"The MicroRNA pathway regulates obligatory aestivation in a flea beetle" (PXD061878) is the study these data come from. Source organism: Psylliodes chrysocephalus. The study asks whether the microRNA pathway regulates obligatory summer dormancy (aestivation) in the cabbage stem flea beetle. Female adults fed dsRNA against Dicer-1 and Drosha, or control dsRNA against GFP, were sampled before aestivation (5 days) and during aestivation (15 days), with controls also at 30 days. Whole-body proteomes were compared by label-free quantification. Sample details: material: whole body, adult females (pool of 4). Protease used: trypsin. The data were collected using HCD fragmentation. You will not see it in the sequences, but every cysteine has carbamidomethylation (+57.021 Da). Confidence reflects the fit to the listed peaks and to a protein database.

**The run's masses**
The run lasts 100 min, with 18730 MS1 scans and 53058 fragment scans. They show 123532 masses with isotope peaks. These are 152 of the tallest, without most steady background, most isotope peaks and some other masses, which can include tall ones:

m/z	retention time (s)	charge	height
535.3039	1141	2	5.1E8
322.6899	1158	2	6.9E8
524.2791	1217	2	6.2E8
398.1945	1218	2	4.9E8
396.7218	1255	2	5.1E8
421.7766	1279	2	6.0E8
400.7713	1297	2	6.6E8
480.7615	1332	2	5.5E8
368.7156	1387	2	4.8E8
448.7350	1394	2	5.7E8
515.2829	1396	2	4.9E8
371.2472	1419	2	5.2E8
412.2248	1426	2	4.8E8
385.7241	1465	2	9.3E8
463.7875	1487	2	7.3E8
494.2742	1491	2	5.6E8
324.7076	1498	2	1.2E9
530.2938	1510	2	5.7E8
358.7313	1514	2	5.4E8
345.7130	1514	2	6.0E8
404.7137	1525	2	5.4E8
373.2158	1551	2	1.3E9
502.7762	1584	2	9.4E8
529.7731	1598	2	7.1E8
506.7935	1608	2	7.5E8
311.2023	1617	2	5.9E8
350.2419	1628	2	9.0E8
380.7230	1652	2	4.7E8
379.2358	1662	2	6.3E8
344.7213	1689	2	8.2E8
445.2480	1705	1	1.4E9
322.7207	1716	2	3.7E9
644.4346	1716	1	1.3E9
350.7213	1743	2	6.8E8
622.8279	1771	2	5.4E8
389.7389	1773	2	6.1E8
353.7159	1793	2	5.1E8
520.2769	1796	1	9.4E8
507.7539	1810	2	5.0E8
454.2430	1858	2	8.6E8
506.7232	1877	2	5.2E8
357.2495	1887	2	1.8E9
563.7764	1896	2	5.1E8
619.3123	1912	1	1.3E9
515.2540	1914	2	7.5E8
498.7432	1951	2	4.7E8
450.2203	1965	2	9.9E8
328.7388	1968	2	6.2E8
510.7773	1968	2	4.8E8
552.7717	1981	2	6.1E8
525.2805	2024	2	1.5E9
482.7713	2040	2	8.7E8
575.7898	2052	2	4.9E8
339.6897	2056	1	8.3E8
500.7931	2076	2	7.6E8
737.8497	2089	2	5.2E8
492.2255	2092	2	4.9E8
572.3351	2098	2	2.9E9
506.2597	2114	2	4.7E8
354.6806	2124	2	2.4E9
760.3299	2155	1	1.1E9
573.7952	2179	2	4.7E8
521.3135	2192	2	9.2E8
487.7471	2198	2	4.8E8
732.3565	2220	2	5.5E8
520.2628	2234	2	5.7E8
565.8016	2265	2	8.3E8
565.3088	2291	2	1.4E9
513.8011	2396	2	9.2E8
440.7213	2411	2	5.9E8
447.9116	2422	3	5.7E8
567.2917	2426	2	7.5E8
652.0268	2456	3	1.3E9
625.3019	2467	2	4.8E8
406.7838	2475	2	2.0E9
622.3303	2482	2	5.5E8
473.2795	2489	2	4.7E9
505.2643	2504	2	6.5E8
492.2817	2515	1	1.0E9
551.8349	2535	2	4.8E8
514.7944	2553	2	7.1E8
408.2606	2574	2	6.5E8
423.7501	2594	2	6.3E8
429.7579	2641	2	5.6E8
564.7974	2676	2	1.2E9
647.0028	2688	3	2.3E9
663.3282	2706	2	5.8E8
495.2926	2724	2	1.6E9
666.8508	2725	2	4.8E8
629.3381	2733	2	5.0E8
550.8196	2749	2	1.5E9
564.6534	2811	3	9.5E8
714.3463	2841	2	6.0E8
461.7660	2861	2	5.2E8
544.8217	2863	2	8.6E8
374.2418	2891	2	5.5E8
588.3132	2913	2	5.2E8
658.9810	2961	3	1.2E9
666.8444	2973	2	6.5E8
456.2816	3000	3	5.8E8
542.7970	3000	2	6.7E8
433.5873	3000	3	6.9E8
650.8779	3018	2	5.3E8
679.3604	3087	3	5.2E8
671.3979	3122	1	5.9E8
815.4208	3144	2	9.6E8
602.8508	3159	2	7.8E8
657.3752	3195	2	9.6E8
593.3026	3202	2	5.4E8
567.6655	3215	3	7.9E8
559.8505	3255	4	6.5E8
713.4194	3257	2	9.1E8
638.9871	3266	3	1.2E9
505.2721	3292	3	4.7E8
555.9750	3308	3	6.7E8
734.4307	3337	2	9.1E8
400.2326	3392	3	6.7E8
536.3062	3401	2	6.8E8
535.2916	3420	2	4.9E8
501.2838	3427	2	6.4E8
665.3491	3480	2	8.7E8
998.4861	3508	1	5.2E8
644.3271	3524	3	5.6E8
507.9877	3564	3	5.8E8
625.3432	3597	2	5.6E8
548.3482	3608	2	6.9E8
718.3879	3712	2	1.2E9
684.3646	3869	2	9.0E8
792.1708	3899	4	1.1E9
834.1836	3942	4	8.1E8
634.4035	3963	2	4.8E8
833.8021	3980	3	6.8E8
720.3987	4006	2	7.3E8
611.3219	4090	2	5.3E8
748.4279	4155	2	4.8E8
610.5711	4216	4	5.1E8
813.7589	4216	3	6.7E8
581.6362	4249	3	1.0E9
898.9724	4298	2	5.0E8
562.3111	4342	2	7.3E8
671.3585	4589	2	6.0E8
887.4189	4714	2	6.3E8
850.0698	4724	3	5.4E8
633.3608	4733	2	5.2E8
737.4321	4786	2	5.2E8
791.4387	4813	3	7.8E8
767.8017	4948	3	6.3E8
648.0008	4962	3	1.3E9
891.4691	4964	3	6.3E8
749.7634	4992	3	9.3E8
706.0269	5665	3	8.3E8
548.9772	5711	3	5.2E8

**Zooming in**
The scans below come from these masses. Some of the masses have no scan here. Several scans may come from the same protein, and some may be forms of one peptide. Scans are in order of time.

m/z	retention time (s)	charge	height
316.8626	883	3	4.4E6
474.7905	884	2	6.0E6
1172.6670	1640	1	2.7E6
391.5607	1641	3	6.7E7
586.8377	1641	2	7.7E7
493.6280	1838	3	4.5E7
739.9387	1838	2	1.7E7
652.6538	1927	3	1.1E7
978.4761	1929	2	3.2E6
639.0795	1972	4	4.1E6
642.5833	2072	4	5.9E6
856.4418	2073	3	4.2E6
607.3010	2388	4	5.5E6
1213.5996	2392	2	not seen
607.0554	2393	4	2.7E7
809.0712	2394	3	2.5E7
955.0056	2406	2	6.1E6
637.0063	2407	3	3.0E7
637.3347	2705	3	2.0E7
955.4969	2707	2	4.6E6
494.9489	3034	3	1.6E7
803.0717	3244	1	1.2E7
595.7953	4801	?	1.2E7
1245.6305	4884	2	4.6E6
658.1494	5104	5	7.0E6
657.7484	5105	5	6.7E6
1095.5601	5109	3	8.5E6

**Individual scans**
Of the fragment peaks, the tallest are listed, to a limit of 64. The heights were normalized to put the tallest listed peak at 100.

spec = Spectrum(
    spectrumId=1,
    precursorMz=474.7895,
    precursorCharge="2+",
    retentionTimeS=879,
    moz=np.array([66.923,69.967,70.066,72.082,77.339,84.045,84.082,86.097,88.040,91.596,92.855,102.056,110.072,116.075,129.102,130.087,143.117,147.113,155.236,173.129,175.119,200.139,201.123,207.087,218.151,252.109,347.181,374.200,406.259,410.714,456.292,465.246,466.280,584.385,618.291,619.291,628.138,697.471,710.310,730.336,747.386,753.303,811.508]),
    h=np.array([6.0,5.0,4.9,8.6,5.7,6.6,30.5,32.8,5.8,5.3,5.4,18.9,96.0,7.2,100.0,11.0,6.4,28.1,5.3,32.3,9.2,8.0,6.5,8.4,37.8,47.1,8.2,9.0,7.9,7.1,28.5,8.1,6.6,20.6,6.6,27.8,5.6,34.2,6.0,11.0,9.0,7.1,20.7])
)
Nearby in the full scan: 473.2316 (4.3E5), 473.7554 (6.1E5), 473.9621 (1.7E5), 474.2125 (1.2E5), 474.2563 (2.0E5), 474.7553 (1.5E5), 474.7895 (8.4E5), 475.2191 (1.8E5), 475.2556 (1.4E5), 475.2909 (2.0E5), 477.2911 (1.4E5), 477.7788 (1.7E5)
Shortlist:
  HNLKPLAR, probability 98%
Protein: Mitochondrial 3-ketoacyl-coa thiolase (PSYICH_LOCUS5255, A0A9P0CS18)
Fragment ions:
175.119 → y1
456.292 → y4
584.385 → y5
697.471 → y6
811.508 → y7
406.259 → y7²⁺
252.109 → b2
347.181 → b3-H2O
466.280 → prec-NH3²⁺
70.066 → imm P
84.082 → imm K-NH3
86.097 → imm L/I
110.072 → imm H

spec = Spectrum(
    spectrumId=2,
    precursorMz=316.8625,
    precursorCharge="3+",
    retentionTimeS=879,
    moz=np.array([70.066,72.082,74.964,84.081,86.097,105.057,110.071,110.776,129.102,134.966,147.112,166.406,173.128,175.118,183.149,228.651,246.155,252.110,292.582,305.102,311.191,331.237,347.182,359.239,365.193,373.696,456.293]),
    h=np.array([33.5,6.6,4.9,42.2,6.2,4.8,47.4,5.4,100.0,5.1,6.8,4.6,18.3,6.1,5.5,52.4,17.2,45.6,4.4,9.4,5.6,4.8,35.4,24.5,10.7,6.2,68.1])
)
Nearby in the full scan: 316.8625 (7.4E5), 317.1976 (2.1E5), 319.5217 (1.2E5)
Same neutral mass as scan 1, at another charge and at about the same time. Recurring here: scan 1's b2, y1 and y4.
Shortlist:
  HNLKPLAR, probability 99%
Protein: Mitochondrial 3-ketoacyl-coa thiolase (PSYICH_LOCUS5255, A0A9P0CS18)
Fragment ions:
175.118 → y1
246.155 → y2
359.239 → y3
456.293 → y4
228.651 → y4²⁺
252.110 → b2
365.193 → b3
347.182 → b3-H2O
311.191 → prec-NH3³⁺
70.066 → imm P
84.081 → imm K-NH3
86.097 → imm L/I
110.071 → imm H

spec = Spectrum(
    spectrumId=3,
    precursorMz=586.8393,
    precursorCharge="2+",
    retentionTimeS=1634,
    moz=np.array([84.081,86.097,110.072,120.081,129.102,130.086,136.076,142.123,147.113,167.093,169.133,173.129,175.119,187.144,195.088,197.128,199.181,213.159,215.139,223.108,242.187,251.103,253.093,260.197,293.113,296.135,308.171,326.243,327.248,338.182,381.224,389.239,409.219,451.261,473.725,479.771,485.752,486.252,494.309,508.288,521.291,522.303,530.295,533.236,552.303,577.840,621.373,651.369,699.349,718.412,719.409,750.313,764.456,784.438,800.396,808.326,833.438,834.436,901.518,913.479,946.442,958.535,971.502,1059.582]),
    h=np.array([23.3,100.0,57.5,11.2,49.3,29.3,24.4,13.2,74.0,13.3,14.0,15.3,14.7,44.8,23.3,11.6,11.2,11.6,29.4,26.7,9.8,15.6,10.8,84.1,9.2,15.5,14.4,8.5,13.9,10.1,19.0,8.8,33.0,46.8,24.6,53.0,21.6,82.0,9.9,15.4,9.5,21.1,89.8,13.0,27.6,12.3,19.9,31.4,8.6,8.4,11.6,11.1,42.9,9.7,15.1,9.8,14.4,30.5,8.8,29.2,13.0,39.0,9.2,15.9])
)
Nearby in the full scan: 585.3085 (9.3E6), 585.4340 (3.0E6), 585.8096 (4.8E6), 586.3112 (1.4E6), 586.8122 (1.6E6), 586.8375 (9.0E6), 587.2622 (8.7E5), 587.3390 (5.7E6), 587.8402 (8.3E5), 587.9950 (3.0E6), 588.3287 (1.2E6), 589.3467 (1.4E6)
Shortlist:
  ITGHLVYELK, probability 99%
Protein: Mitochondrial 3-ketoacyl-coa thiolase (PSYICH_LOCUS5255, A0A9P0CS18)
Fragment ions:
147.113 → y1
260.197 → y2
389.239 → y3
552.303 → y4
651.369 → y5
764.456 → y6
901.518 → y7
451.261 → y7²⁺
958.535 → y8
479.771 → y8²⁺
1059.582 → y9
530.295 → y9²⁺
215.139 → b2
409.219 → b4
522.303 → b5
621.373 → b6
784.438 → b7
913.479 → b8
129.102 → y1-H2O
130.086 → y1-NH3
242.187 → y2-H2O
521.291 → y9-H2O²⁺
197.128 → b2-H2O
187.144 → a2
381.224 → a4
494.309 → a5
167.093 → int(GH-CO)
195.088 → int(GH)
213.159 → int(LV)
293.113 → int(YE)
296.135 → int(TGH)
308.171 → int(GHL)
84.081 → imm K-NH3
86.097 → imm L/I
110.072 → imm H
136.076 → imm Y

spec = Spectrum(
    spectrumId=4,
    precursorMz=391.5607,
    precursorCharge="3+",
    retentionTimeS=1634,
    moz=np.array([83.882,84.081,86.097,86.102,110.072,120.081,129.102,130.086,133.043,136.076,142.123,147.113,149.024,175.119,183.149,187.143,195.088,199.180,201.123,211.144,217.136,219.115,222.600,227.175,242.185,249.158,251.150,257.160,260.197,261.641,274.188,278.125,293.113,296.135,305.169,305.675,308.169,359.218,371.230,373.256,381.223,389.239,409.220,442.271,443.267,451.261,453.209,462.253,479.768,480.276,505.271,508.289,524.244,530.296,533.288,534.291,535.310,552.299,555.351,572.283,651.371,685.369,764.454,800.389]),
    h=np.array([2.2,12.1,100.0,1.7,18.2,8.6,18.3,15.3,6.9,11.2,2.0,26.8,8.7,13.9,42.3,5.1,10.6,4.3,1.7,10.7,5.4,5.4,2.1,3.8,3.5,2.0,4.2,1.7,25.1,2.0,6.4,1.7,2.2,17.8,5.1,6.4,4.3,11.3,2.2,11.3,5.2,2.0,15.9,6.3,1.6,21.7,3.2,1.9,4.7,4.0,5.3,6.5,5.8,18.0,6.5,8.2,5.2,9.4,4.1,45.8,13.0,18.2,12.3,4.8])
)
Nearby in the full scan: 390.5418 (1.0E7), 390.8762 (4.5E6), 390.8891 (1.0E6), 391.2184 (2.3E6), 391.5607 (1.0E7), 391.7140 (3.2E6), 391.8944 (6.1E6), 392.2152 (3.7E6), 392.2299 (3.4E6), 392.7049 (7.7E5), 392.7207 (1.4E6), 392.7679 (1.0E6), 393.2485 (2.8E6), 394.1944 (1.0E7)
The same neutral mass as scan 3, in a different charge state and at about the same time. The peaks in common include scan 3's y2, y3, y4, y5, y6, y7²⁺, y8²⁺ and y9²⁺.
Shortlist:
  ITGHLVYELK, probability 99%
Protein: Mitochondrial 3-ketoacyl-coa thiolase (PSYICH_LOCUS5255, A0A9P0CS18)
Fragment ions:
147.113 → y1
260.197 → y2
389.239 → y3
552.299 → y4
651.371 → y5
764.454 → y6
451.261 → y7²⁺
479.768 → y8²⁺
530.296 → y9²⁺
409.220 → b4
129.102 → y1-H2O
130.086 → y1-NH3
242.185 → y2-H2O
371.230 → y3-H2O
534.291 → y4-H2O
187.143 → a2
381.223 → a4
195.088 → int(GH)
251.150 → int(HL)
278.125 → int(TGH-H2O)
293.113 → int(YE)
296.135 → int(TGH)
308.169 → int(GHL)
84.081 → imm K-NH3
86.097 → imm L/I
110.072 → imm H
136.076 → imm Y
Likely also present: SLHDALCVVR, charge 3, m/z 390.54; its peaks: y1 175.119, b2 201.123, y2 274.188, y3 373.256, b4 453.209, b5 524.244, y4 533.288

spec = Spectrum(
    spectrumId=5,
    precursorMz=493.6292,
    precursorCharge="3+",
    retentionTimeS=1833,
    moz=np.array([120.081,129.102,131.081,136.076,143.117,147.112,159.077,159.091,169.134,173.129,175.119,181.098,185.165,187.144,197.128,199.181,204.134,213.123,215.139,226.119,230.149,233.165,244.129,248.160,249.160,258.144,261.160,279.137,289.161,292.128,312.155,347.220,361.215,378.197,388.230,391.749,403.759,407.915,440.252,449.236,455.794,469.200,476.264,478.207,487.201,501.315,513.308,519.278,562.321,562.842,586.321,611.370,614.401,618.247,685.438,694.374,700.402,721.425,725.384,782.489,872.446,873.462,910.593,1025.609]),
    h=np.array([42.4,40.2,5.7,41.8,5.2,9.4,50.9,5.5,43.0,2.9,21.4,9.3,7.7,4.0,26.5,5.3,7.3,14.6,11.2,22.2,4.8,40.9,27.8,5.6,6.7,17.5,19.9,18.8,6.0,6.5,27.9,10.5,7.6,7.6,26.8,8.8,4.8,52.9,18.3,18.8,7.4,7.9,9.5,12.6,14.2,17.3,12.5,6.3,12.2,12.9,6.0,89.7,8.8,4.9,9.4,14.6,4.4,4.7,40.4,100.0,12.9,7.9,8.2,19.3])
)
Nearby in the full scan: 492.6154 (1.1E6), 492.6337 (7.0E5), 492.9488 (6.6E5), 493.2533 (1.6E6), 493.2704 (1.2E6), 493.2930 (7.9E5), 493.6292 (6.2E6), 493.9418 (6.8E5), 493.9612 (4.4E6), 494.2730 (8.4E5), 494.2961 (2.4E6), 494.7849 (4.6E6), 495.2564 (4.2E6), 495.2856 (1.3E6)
Shortlist:
  TGVPVDKPALIVNR, probability 99%
Protein: Mitochondrial 3-ketoacyl-coa thiolase (PSYICH_LOCUS5255, A0A9P0CS18)
Fragment ions:
175.119 → y1
289.161 → y2
388.230 → y3
501.315 → y4
614.401 → y5
685.438 → y6
782.489 → y7
391.749 → y7²⁺
910.593 → y8
455.794 → y8²⁺
1025.609 → y9
513.308 → y9²⁺
562.842 → y10²⁺
611.370 → y11²⁺
407.915 → y11³⁺
159.077 → b2
258.144 → b3
131.081 → a2
230.149 → a3
312.155 → int(PVD)
440.252 → int(PVDK)

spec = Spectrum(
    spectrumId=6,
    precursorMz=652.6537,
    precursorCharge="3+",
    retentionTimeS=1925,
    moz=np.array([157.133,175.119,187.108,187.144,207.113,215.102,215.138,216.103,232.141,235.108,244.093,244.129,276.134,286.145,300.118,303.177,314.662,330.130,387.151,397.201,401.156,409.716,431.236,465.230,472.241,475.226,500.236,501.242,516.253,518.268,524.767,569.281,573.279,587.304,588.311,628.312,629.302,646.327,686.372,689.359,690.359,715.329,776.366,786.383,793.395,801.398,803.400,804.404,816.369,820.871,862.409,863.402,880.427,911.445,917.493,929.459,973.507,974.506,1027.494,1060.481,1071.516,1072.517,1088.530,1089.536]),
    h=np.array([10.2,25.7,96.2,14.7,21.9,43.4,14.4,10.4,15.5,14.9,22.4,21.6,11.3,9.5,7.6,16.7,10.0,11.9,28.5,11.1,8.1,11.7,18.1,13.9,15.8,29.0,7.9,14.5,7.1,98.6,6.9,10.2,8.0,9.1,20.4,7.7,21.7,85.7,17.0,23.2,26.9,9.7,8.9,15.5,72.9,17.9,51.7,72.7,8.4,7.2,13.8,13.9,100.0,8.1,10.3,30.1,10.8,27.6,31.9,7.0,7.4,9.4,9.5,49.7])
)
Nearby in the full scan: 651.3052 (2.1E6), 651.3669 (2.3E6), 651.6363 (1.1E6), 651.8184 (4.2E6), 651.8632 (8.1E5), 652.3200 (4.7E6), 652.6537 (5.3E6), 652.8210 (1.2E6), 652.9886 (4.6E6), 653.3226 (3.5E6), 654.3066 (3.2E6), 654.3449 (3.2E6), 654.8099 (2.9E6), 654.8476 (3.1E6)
Shortlist:
  LTKDEVDQFSFQSQQR, probability 99%
Protein: Mitochondrial 3-ketoacyl-coa thiolase (PSYICH_LOCUS5255, A0A9P0CS18)
Fragment ions:
175.119 → y1
303.177 → y2
431.236 → y3
518.268 → y4
646.327 → y5
793.395 → y6
397.201 → y6²⁺
880.427 → y7
1027.494 → y8
215.138 → b2
587.304 → b5
686.372 → b6
801.398 → b7
929.459 → b8
465.230 → b8²⁺
501.242 → y4-NH3
628.312 → y5-H2O
629.302 → y5-NH3
314.662 → y5-H2O²⁺
776.366 → y6-NH3
862.409 → y7-H2O
863.402 → y7-NH3
569.281 → y9-H2O²⁺
911.445 → b8-H2O
573.279 → b10-H2O²⁺
187.144 → a2
187.108 → int(VD-CO)
207.113 → int(FS-CO)
215.102 → int(VD)
235.108 → int(FS)
244.093 → int(DQ)
244.129 → int(KD)
276.134 → int(QF)
472.241 → int(KDEV)

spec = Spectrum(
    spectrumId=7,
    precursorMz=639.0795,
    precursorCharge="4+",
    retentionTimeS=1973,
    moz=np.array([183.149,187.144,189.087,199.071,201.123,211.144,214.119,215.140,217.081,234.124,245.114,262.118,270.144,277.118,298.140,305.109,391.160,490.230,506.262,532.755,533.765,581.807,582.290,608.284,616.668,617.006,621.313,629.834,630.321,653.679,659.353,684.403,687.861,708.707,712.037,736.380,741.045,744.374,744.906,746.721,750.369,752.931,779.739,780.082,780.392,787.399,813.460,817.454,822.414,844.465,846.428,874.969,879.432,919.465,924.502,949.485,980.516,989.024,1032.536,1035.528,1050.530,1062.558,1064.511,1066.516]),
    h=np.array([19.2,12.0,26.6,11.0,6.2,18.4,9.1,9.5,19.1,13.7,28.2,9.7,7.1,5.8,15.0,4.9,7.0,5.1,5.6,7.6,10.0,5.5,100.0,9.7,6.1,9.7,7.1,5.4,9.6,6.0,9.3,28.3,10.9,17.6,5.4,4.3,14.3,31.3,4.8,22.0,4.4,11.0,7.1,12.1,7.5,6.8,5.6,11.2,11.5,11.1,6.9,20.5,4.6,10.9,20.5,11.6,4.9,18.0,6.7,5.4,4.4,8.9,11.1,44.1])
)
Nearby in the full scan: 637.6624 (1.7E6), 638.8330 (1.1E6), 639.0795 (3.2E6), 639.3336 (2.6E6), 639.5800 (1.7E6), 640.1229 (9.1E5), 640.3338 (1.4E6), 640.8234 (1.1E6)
Shortlist:
  DTVNFEVDEHPRPQTTLEGLKK, probability 90%
Protein: Mitochondrial 3-ketoacyl-coa thiolase (PSYICH_LOCUS5255, A0A9P0CS18)
Fragment ions:
684.403 → y12²⁺
752.931 → y13²⁺
817.454 → y14²⁺
874.969 → y15²⁺
924.502 → y16²⁺
616.668 → y16³⁺
989.024 → y17²⁺
1062.558 → y18²⁺
708.707 → y18³⁺
746.721 → y19³⁺
779.739 → y20³⁺
217.081 → b2
980.516 → y17-NH3²⁺
199.071 → b2-H2O
298.140 → b3-H2O
189.087 → a2
391.160 → int(NFE)
490.230 → int(VNFE)
617.006 → y16³⁺ 13C

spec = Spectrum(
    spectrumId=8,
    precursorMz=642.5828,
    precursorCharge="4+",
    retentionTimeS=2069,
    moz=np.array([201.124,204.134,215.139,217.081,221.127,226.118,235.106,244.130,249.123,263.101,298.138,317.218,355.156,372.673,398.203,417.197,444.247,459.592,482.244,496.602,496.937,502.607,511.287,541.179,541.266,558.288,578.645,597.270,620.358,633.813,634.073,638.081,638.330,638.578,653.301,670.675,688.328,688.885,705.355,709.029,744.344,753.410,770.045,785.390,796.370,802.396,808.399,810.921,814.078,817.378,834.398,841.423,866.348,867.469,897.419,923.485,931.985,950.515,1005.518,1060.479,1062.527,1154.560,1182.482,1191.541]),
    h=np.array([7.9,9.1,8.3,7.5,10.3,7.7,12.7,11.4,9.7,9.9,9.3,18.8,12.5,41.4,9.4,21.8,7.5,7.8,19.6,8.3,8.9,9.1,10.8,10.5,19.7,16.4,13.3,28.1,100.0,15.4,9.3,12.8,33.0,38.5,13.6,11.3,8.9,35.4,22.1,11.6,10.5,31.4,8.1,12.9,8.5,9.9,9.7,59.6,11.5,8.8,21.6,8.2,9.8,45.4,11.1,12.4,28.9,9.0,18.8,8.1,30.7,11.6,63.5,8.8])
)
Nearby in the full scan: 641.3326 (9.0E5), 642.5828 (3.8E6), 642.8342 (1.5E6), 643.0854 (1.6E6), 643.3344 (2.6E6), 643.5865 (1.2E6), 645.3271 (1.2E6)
Shortlist: unidentified

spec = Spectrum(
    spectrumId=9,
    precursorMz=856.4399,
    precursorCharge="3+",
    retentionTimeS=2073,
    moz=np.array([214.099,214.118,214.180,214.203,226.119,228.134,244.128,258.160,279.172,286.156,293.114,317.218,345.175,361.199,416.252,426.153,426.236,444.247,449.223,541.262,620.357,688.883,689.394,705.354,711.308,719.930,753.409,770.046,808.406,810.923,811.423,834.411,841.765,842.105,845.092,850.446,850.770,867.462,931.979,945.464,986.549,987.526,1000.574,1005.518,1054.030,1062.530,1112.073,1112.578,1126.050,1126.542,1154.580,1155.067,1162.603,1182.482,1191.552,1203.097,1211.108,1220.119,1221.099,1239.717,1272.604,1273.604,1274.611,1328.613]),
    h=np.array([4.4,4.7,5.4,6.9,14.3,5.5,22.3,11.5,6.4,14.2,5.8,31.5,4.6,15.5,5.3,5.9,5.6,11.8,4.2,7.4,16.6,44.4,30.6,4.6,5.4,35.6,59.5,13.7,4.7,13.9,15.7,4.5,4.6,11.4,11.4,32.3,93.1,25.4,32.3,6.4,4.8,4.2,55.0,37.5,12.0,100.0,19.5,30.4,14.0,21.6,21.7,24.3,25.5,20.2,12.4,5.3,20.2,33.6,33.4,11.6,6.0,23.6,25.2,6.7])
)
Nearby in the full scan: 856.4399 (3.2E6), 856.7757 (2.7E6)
Shortlist: no peptide assigned

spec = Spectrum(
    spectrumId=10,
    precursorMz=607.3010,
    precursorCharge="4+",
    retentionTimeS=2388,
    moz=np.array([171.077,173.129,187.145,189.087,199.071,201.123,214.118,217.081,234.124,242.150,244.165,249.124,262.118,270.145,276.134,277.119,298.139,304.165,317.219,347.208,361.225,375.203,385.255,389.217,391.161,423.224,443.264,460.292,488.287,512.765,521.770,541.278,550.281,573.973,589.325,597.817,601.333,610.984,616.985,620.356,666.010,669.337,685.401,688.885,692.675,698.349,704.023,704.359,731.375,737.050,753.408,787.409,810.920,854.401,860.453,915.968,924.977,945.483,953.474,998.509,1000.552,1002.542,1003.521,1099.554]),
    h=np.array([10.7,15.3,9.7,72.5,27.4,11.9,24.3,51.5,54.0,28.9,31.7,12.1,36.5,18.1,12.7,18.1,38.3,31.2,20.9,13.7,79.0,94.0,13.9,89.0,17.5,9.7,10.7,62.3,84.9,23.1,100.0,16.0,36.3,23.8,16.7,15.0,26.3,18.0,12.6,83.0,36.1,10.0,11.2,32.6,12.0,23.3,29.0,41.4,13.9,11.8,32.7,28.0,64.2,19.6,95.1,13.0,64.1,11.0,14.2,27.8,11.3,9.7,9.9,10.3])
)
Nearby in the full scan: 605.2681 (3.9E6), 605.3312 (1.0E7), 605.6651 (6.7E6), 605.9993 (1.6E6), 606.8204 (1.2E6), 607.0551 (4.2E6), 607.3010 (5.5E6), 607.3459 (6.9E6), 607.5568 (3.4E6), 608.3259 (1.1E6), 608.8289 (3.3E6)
Shortlist:
  DTVN(deam)FEVDEHPRPQTTLEGLK, probability 85%
  DTVNFEVDEHPRPQTTLEGLK with an M+1 precursor, probability 5%
The extra dalton could be deamidation or an isotope peak.
Protein: Mitochondrial 3-ketoacyl-coa thiolase (PSYICH_LOCUS5255, A0A9P0CS18)
Fragment ions for the first candidate:
317.219 → y3
620.356 → y11²⁺
688.885 → y12²⁺
753.408 → y13²⁺
810.920 → y14²⁺
860.453 → y15²⁺
573.973 → y15³⁺
924.977 → y16²⁺
616.985 → y16³⁺
998.509 → y17²⁺
666.010 → y17³⁺
704.359 → y18³⁺
217.081 → b2
915.968 → y16-H2O²⁺
199.071 → b2-H2O
298.139 → b3-H2O
189.087 → a2

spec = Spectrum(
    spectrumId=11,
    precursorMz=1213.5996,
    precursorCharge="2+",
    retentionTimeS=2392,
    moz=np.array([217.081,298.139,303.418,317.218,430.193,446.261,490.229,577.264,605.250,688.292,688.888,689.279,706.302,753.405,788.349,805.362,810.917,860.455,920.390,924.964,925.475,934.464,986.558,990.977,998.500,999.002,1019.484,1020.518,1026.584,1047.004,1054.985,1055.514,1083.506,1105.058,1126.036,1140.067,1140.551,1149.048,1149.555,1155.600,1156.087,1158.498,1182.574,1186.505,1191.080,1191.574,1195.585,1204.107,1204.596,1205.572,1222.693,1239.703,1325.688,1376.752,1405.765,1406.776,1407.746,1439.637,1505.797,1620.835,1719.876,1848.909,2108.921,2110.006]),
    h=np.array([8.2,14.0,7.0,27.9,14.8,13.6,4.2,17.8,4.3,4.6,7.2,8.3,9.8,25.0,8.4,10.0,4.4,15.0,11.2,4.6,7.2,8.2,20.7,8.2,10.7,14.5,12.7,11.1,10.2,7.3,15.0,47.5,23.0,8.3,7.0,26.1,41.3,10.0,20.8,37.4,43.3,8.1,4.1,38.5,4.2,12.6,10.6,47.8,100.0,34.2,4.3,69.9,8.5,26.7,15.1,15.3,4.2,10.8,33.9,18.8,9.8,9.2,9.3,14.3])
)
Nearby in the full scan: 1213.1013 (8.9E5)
Shortlist:
  DTVNFEVDEHPRPQTTLEGLK with an M+1 precursor, probability 99%
Protein: Mitochondrial 3-ketoacyl-coa thiolase (PSYICH_LOCUS5255, A0A9P0CS18)
Fragment ions:
317.218 → y3
446.261 → y4
986.558 → y9
1239.703 → y11
1376.752 → y12
688.888 → y12²⁺
1505.797 → y13
753.405 → y13²⁺
1620.835 → y14
810.917 → y14²⁺
1719.876 → y15
860.455 → y15²⁺
1848.909 → y16
924.964 → y16²⁺
998.500 → y17²⁺
1055.514 → y18²⁺
1105.058 → y19²⁺
1155.600 → y20²⁺
217.081 → b2
430.193 → b4
577.264 → b5
706.302 → b6
805.362 → b7
920.390 → b8
1186.505 → b10
1439.637 → b12
1054.985 → b18²⁺
1083.506 → b19²⁺
1140.067 → b20²⁺
1222.693 → y11-NH3
1047.004 → y18-NH3²⁺
298.139 → b3-H2O
688.292 → b6-H2O
689.279 → b6-NH3
788.349 → b7-NH3
1158.498 → a10
1204.107 → prec-H2O²⁺
1204.596 → prec-NH3²⁺
490.229 → int(VNFE)
999.002 → y17²⁺ 13C

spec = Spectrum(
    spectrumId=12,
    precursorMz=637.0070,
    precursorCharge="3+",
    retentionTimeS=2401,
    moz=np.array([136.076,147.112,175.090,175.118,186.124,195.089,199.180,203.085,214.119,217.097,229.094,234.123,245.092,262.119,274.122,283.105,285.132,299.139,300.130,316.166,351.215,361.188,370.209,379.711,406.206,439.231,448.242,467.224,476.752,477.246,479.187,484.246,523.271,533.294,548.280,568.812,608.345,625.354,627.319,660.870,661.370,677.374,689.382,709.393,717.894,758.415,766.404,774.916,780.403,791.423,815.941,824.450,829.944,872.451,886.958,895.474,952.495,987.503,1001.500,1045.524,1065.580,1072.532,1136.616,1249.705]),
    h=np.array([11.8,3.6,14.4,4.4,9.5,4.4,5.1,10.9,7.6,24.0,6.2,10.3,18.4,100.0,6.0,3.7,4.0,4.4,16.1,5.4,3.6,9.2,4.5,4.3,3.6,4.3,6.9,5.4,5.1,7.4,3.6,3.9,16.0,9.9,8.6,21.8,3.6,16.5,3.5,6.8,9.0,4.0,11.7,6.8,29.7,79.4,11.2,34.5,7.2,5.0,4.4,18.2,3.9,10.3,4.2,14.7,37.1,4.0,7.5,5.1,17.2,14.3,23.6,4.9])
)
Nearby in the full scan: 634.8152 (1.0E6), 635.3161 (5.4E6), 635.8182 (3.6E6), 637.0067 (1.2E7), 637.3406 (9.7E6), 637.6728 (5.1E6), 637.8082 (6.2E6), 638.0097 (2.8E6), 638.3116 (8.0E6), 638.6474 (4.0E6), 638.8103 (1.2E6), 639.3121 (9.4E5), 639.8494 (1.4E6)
Shortlist:
  FNVNGGAIALGHPLAASGSR, probability 99%
Protein: Mitochondrial 3-ketoacyl-coa thiolase (PSYICH_LOCUS5255, A0A9P0CS18)
Fragment ions:
175.118 → y1
406.206 → y4
477.246 → y5
548.280 → y6
758.415 → y8
379.711 → y8²⁺
895.474 → y9
448.242 → y9²⁺
952.495 → y10
476.752 → y10²⁺
1065.580 → y11
533.294 → y11²⁺
1136.616 → y12
568.812 → y12²⁺
1249.705 → y13
625.354 → y13²⁺
660.870 → y14²⁺
689.382 → y15²⁺
717.894 → y16²⁺
774.916 → y17²⁺
262.119 → b2
361.188 → b3
439.231 → y9-H2O²⁺
766.404 → y17-NH3²⁺
815.941 → y18-NH3²⁺
245.092 → b2-NH3
234.123 → a2
186.124 → int(NV-CO)
195.089 → int(GH)
214.119 → int(NV)
229.094 → int(NGG)
300.130 → int(NGGA)
661.370 → y14²⁺ 13C

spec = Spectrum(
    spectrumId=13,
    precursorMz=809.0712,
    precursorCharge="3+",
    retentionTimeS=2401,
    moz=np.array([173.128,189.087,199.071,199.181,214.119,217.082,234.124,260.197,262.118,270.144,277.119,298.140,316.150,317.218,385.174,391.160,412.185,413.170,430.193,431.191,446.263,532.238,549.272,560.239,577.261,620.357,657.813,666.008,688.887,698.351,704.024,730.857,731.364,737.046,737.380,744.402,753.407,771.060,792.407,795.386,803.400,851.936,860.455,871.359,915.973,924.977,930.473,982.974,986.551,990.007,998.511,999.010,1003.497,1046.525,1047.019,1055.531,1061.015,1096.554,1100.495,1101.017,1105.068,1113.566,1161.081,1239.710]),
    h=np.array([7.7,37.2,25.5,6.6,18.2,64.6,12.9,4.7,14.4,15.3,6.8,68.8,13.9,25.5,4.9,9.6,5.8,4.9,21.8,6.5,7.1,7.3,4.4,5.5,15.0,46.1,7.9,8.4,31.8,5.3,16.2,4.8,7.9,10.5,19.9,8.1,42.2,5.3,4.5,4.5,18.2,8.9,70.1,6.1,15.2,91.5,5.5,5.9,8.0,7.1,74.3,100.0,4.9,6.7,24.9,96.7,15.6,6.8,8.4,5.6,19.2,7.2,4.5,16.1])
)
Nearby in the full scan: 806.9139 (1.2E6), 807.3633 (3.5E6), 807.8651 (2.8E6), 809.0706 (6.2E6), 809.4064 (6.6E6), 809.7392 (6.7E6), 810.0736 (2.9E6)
Against scan 10, this peptide measures about 0.98 Da lighter. The peaks in common include that scan's b2, y3, y11²⁺, y12²⁺, y13²⁺, y15²⁺, y16²⁺ and y17²⁺. Moved by the same mass, divided by the ion's charge: scan 10's y18³⁺ to 704.024.
Shortlist:
  DTVNFEVDEHPRPQTTLEGLK, probability 99%
Protein: Mitochondrial 3-ketoacyl-coa thiolase (PSYICH_LOCUS5255, A0A9P0CS18)
Fragment ions:
260.197 → y2
317.218 → y3
446.263 → y4
986.551 → y9
1239.710 → y11
620.357 → y11²⁺
688.887 → y12²⁺
753.407 → y13²⁺
860.455 → y15²⁺
924.977 → y16²⁺
998.511 → y17²⁺
1055.531 → y18²⁺
704.024 → y18³⁺
1105.068 → y19²⁺
737.046 → y19³⁺
217.082 → b2
316.150 → b3
430.193 → b4
577.261 → b5
851.936 → y15-NH3²⁺
915.973 → y16-H2O²⁺
990.007 → y17-NH3²⁺
1046.525 → y18-H2O²⁺
1047.019 → y18-NH3²⁺
1096.554 → y19-NH3²⁺
199.071 → b2-H2O
298.140 → b3-H2O
412.185 → b4-H2O
413.170 → b4-NH3
560.239 → b5-NH3
189.087 → a2
803.400 → prec-NH3³⁺
214.119 → int(VN)
234.124 → int(NF-CO)
262.118 → int(NF)
277.119 → int(FE)
391.160 → int(NFE)
737.380 → y19³⁺ 13C
999.010 → y17²⁺ 13C

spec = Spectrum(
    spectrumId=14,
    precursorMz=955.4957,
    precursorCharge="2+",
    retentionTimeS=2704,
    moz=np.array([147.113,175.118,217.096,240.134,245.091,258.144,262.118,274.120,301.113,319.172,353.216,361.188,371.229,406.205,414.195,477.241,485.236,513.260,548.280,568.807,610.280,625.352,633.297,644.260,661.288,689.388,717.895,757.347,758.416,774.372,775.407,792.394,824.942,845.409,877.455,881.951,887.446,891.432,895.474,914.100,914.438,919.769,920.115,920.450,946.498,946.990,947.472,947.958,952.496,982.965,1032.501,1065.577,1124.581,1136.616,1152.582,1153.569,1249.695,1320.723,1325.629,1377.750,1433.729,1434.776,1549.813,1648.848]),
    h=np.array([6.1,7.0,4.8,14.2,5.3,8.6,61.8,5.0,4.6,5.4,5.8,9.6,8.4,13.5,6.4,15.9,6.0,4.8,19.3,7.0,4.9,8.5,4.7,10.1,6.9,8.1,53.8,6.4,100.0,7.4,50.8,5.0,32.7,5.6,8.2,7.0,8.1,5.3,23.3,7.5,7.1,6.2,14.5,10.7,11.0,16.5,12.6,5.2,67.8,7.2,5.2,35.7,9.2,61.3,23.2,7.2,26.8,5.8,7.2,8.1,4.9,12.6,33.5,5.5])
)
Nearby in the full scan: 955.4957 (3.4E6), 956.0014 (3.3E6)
Relative to scan 12, this peptide measures about 0.98 Da heavier. The peaks in common include scan 12's y10, y11, y12, y12²⁺, y13, y13²⁺, y15²⁺ and y16²⁺. Moved by the same mass, divided by the ion's charge: that scan's y17²⁺ to 775.407.
Shortlist:
  FNVN(deam)GGAIALGHPLAASGSR, probability 99%
Protein: Mitochondrial 3-ketoacyl-coa thiolase (PSYICH_LOCUS5255, A0A9P0CS18)
Fragment ions:
175.118 → y1
319.172 → y3
406.205 → y4
477.241 → y5
548.280 → y6
758.416 → y8
895.474 → y9
952.496 → y10
1065.577 → y11
1136.616 → y12
568.807 → y12²⁺
1249.695 → y13
625.352 → y13²⁺
1320.723 → y14
1377.750 → y15
689.388 → y15²⁺
1434.776 → y16
717.895 → y16²⁺
1549.813 → y17
775.407 → y17²⁺
881.951 → y19²⁺
262.118 → b2
361.188 → b3
661.288 → b7
774.372 → b8
845.409 → b9
1152.582 → b12
1433.729 → b15
1648.848 → b18
824.942 → b18²⁺
877.455 → y9-H2O
245.091 → b2-NH3
644.260 → b7-NH3
757.347 → b8-NH3
633.297 → a7
1124.581 → a12
946.498 → prec-H2O²⁺
946.990 → prec-NH3²⁺
301.113 → int(N(deam)GGA)
353.216 → int(PLAA)

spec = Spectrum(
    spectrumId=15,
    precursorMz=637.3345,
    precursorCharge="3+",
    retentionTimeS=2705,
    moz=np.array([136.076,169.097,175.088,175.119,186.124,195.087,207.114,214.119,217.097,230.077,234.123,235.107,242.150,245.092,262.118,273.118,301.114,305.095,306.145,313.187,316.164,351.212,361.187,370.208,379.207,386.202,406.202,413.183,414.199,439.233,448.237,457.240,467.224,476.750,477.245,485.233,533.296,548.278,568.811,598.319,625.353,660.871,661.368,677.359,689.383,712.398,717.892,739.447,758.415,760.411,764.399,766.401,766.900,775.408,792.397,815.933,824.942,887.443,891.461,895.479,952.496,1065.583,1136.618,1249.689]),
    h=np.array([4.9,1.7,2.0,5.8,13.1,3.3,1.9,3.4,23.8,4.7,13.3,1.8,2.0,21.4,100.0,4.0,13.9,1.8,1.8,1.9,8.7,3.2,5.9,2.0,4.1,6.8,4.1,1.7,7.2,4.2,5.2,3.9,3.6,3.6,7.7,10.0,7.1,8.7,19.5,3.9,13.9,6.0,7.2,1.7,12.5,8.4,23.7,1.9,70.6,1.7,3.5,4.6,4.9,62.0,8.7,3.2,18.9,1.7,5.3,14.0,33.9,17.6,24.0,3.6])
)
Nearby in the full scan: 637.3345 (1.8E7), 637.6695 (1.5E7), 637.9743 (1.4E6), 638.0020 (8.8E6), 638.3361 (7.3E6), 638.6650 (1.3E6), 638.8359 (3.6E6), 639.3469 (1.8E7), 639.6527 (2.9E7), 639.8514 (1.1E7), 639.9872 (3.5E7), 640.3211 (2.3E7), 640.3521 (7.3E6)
The same neutral mass as scan 14, in a different charge state and at about the same time. Shared peaks include scan 14's y10, y11, y12, y12²⁺, y13²⁺, y15²⁺, y16²⁺ and y17²⁺.
Shortlist:
  FNVN(deam)GGAIALGHPLAASGSR, probability 99%
Protein: Mitochondrial 3-ketoacyl-coa thiolase (PSYICH_LOCUS5255, A0A9P0CS18)
Fragment ions:
175.119 → y1
406.202 → y4
477.245 → y5
548.278 → y6
661.368 → y7
758.415 → y8
895.479 → y9
448.237 → y9²⁺
952.496 → y10
476.750 → y10²⁺
1065.583 → y11
533.296 → y11²⁺
1136.618 → y12
568.811 → y12²⁺
625.353 → y13²⁺
660.871 → y14²⁺
689.383 → y15²⁺
717.892 → y16²⁺
775.408 → y17²⁺
824.942 → y18²⁺
262.118 → b2
361.187 → b3
439.233 → y9-H2O²⁺
766.401 → y17-H2O²⁺
766.900 → y17-NH3²⁺
245.092 → b2-NH3
234.123 → a2
186.124 → int(NV-CO)
195.087 → int(GH)
214.119 → int(NV)
230.077 → int(N(deam)GG)
242.150 → int(GAI)
301.114 → int(N(deam)GGA)
313.187 → int(GAIA)
379.207 → int(ALGH)

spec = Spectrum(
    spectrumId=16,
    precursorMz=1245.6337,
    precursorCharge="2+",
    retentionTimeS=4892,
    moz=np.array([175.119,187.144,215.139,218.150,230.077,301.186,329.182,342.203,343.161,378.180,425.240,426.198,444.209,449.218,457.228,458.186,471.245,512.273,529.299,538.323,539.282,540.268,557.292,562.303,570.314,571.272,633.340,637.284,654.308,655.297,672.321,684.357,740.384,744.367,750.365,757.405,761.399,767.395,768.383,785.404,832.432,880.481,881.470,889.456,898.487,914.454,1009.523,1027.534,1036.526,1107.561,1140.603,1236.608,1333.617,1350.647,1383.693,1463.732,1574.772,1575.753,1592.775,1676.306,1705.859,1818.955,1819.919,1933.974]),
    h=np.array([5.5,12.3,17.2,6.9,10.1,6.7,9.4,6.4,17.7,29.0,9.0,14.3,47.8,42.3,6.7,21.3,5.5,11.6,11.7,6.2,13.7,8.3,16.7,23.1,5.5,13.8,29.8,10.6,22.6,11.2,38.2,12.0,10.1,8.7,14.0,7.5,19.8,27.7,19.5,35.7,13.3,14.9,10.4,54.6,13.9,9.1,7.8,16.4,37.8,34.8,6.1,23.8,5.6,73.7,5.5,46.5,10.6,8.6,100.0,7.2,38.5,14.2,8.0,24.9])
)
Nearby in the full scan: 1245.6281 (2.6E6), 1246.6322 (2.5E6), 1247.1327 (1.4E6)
Shortlist:
  TLNDIDLIEINEAFGAQALACAK, probability 99%
Protein: Mitochondrial 3-ketoacyl-coa thiolase (PSYICH_LOCUS5255, A0A9P0CS18)
Fragment ions:
218.150 → y2
378.180 → y3
449.218 → y4
562.303 → y5
633.340 → y6
761.399 → y7
832.432 → y8
889.456 → y9
1036.526 → y10
1107.561 → y11
1236.608 → y12
1350.647 → y13
1463.732 → y14
1592.775 → y15
1705.859 → y16
1818.955 → y17
1933.974 → y18
215.139 → b2
329.182 → b3
444.209 → b4
557.292 → b5
672.321 → b6
785.404 → b7
898.487 → b8
1027.534 → b9
1383.693 → b12
744.367 → y7-NH3
1333.617 → y13-NH3
1574.772 → y15-H2O
1575.753 → y15-NH3
426.198 → b4-H2O
539.282 → b5-H2O
540.268 → b5-NH3
654.308 → b6-H2O
655.297 → b6-NH3
767.395 → b7-H2O
768.383 → b7-NH3
880.481 → b8-H2O
881.470 → b8-NH3
1009.523 → b9-H2O
187.144 → a2
301.186 → a3
529.299 → a5
757.405 → a7
230.077 → int(ND)
342.203 → int(IDL)
343.161 → int(LND)
457.228 → int(DIDL)
458.186 → int(NDID)
471.245 → int(DLIE)

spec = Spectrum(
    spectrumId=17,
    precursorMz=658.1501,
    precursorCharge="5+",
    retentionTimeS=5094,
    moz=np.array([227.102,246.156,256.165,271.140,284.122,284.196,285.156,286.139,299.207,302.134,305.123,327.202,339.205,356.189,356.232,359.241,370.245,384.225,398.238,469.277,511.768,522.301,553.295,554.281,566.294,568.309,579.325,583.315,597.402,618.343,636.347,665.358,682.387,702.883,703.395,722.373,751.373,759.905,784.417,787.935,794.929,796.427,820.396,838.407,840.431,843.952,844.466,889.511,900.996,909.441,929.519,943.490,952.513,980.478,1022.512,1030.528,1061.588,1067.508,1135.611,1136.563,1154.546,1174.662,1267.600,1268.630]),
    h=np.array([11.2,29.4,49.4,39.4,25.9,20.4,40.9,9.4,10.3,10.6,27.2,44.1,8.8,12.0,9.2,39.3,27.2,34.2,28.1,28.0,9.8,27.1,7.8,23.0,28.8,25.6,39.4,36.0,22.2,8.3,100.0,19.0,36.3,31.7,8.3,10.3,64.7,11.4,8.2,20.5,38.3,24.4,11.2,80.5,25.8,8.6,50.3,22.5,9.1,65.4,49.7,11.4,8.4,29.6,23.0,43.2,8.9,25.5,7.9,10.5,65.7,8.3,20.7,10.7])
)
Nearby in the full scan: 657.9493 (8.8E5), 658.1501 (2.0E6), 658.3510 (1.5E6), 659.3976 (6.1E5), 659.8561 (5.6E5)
Shortlist:
  AALAAANVNPEIVDSVVIGNVISSAASDGGYLAR with an M+2 precursor, probability 95%
Protein: Mitochondrial 3-ketoacyl-coa thiolase (PSYICH_LOCUS5255, A0A9P0CS18)
Fragment ions:
246.156 → y2
359.241 → y3
522.301 → y4
579.325 → y5
636.347 → y6
751.373 → y7
838.407 → y8
909.441 → y9
980.478 → y10
1067.508 → y11
1154.546 → y12
256.165 → b3
327.202 → b4
398.238 → b5
469.277 → b6
583.315 → b7
682.387 → b8
796.427 → b9
1022.512 → b11
1135.611 → b12
820.396 → y8-H2O
566.294 → b7-NH3
665.358 → b8-NH3
299.207 → a4
370.245 → a5
227.102 → int(PE)
271.140 → int(GNV)
284.122 → int(VDS-H2O)
285.156 → int(ANV)
302.134 → int(VDS)
384.225 → int(VIGN)
554.281 → int(PEIVD)

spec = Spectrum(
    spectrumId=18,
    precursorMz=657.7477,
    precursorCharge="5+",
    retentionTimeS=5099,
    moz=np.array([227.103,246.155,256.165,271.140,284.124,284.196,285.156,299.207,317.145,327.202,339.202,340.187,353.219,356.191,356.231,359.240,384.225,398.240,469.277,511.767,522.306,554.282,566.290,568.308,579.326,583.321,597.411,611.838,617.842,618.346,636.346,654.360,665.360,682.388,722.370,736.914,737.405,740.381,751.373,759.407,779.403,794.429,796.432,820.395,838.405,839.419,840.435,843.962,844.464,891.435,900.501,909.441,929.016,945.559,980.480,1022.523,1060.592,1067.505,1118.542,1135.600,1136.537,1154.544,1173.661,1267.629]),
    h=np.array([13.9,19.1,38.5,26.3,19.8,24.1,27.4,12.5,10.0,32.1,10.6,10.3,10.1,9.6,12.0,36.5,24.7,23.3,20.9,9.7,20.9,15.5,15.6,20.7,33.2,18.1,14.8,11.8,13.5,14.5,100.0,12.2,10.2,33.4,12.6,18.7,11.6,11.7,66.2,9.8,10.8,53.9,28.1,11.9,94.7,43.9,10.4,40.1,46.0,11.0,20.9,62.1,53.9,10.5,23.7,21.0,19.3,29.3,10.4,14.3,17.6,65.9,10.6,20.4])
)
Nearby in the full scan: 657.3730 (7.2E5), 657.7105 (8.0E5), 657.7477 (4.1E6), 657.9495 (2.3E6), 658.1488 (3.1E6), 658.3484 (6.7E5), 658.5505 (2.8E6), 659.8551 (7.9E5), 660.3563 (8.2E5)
Shortlist:
  AALAAANVNPEIVDSVVIGNVISSAASDGGYLAR, probability 99%
Protein: Mitochondrial 3-ketoacyl-coa thiolase (PSYICH_LOCUS5255, A0A9P0CS18)
Fragment ions:
246.155 → y2
359.240 → y3
522.306 → y4
579.326 → y5
636.346 → y6
751.373 → y7
838.405 → y8
909.441 → y9
980.480 → y10
1067.505 → y11
1154.544 → y12
1267.629 → y13
256.165 → b3
327.202 → b4
398.240 → b5
469.277 → b6
583.321 → b7
682.388 → b8
796.432 → b9
1022.523 → b11
1135.600 → b12
820.395 → y8-H2O
891.435 → y9-H2O
1136.537 → y12-H2O
566.290 → b7-NH3
665.360 → b8-NH3
779.403 → b9-NH3
299.207 → a4
227.103 → int(PE)
271.140 → int(GNV)
285.156 → int(ANV)
317.145 → int(SSAA)
340.187 → int(PEI)
356.191 → int(AANV)
384.225 → int(VIGN)
554.282 → int(PEIVD)

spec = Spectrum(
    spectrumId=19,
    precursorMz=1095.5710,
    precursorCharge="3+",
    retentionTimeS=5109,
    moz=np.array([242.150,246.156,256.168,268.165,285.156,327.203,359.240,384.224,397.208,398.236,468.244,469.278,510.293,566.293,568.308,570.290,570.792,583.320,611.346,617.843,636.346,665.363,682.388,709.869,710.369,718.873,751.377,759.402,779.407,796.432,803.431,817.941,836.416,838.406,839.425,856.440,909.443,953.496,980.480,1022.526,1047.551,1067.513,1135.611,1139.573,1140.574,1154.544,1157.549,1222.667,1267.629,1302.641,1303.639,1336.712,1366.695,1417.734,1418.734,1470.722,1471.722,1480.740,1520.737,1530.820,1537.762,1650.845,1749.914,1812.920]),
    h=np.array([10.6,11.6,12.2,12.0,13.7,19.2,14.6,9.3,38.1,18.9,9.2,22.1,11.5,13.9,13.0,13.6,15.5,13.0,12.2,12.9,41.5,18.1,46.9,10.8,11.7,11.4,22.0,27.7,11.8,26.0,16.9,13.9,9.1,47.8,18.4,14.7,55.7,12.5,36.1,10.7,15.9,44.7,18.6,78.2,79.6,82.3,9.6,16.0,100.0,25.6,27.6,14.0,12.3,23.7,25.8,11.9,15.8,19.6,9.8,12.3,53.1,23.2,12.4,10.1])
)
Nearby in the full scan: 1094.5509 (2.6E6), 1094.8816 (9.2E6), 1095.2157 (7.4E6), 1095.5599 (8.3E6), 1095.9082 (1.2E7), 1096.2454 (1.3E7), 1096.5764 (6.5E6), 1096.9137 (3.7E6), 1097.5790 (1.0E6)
The same neutral mass as scan 18, at another charge and at about the same time. Recurring here: that scan's y6, y7, y8, y9, y10, y11, y12 and y13.
Shortlist:
  AALAAANVNPEIVDSVVIGNVISSAASDGGYLAR, probability 99%
Protein: Mitochondrial 3-ketoacyl-coa thiolase (PSYICH_LOCUS5255, A0A9P0CS18)
Fragment ions:
246.156 → y2
359.240 → y3
636.346 → y6
751.377 → y7
838.406 → y8
909.443 → y9
980.480 → y10
1067.513 → y11
1154.544 → y12
1267.629 → y13
1366.695 → y14
1480.740 → y15
1537.762 → y16
1650.845 → y17
1749.914 → y18
256.168 → b3
327.203 → b4
398.236 → b5
469.278 → b6
583.320 → b7
682.388 → b8
796.432 → b9
1022.526 → b11
1135.611 → b12
1520.737 → y16-NH3
566.293 → b7-NH3
665.363 → b8-NH3
779.407 → b9-NH3
1418.734 → b15-H2O
285.156 → int(ANV)
384.224 → int(VIGN)
Likely also present: LGTCNLIEQIMIGEDTLLR, charge 2, m/z 1095.07; its peaks: y7 803.431, y9 1047.551, y12 1417.734, y13 1530.820

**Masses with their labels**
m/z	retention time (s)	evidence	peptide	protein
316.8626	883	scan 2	HNLKPLAR	Mitochondrial 3-ketoacyl-coa thiolase (A0A9P0CS18)
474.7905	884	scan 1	HNLKPLAR	Mitochondrial 3-ketoacyl-coa thiolase (A0A9P0CS18)
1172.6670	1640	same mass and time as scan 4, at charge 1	ITGHLVYELK	Mitochondrial 3-ketoacyl-coa thiolase (A0A9P0CS18)
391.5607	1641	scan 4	ITGHLVYELK	Mitochondrial 3-ketoacyl-coa thiolase (A0A9P0CS18)
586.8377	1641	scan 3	ITGHLVYELK	Mitochondrial 3-ketoacyl-coa thiolase (A0A9P0CS18)
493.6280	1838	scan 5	TGVPVDKPALIVNR	Mitochondrial 3-ketoacyl-coa thiolase (A0A9P0CS18)
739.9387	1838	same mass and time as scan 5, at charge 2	TGVPVDKPALIVNR	Mitochondrial 3-ketoacyl-coa thiolase (A0A9P0CS18)
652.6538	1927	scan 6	LTKDEVDQFSFQSQQR	Mitochondrial 3-ketoacyl-coa thiolase (A0A9P0CS18)
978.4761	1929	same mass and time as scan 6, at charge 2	LTKDEVDQFSFQSQQR	Mitochondrial 3-ketoacyl-coa thiolase (A0A9P0CS18)
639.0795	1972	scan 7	DTVNFEVDEHPRPQTTLEGLKK	Mitochondrial 3-ketoacyl-coa thiolase (A0A9P0CS18)
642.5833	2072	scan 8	unlabelled	-
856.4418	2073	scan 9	unlabelled	-
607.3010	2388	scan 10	DTVN(deam)FEVDEHPRPQTTLEGLK	Mitochondrial 3-ketoacyl-coa thiolase (A0A9P0CS18)
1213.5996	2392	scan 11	DTVNFEVDEHPRPQTTLEGLK with an M+1 precursor	Mitochondrial 3-ketoacyl-coa thiolase (A0A9P0CS18)
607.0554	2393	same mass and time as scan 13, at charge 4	DTVNFEVDEHPRPQTTLEGLK	Mitochondrial 3-ketoacyl-coa thiolase (A0A9P0CS18)
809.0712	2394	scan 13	DTVNFEVDEHPRPQTTLEGLK	Mitochondrial 3-ketoacyl-coa thiolase (A0A9P0CS18)
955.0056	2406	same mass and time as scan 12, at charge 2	FNVNGGAIALGHPLAASGSR	Mitochondrial 3-ketoacyl-coa thiolase (A0A9P0CS18)
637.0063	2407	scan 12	FNVNGGAIALGHPLAASGSR	Mitochondrial 3-ketoacyl-coa thiolase (A0A9P0CS18)
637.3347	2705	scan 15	FNVN(deam)GGAIALGHPLAASGSR	Mitochondrial 3-ketoacyl-coa thiolase (A0A9P0CS18)
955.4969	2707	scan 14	FNVN(deam)GGAIALGHPLAASGSR	Mitochondrial 3-ketoacyl-coa thiolase (A0A9P0CS18)
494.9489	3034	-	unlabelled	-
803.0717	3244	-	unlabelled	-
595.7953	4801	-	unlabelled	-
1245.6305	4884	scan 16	TLNDIDLIEINEAFGAQALACAK	Mitochondrial 3-ketoacyl-coa thiolase (A0A9P0CS18)
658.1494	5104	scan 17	AALAAANVNPEIVDSVVIGNVISSAASDGGYLAR with an M+2 precursor	Mitochondrial 3-ketoacyl-coa thiolase (A0A9P0CS18)
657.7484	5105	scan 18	AALAAANVNPEIVDSVVIGNVISSAASDGGYLAR	Mitochondrial 3-ketoacyl-coa thiolase (A0A9P0CS18)
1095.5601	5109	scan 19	AALAAANVNPEIVDSVVIGNVISSAASDGGYLAR	Mitochondrial 3-ketoacyl-coa thiolase (A0A9P0CS18)

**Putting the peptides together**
- Scans 1, 2, 3, 4, 5, 6, 7, 10, 11, 12, 13, 14, 15, 16, 17, 18 and 19: 9 peptides of Mitochondrial 3-ketoacyl-coa thiolase (PSYICH_LOCUS5255, A0A9P0CS18). These scans cover residues 40-73, 79-92, 177-192, 216-237, 274-281, 313-335 and 344-373 of its 399 residues.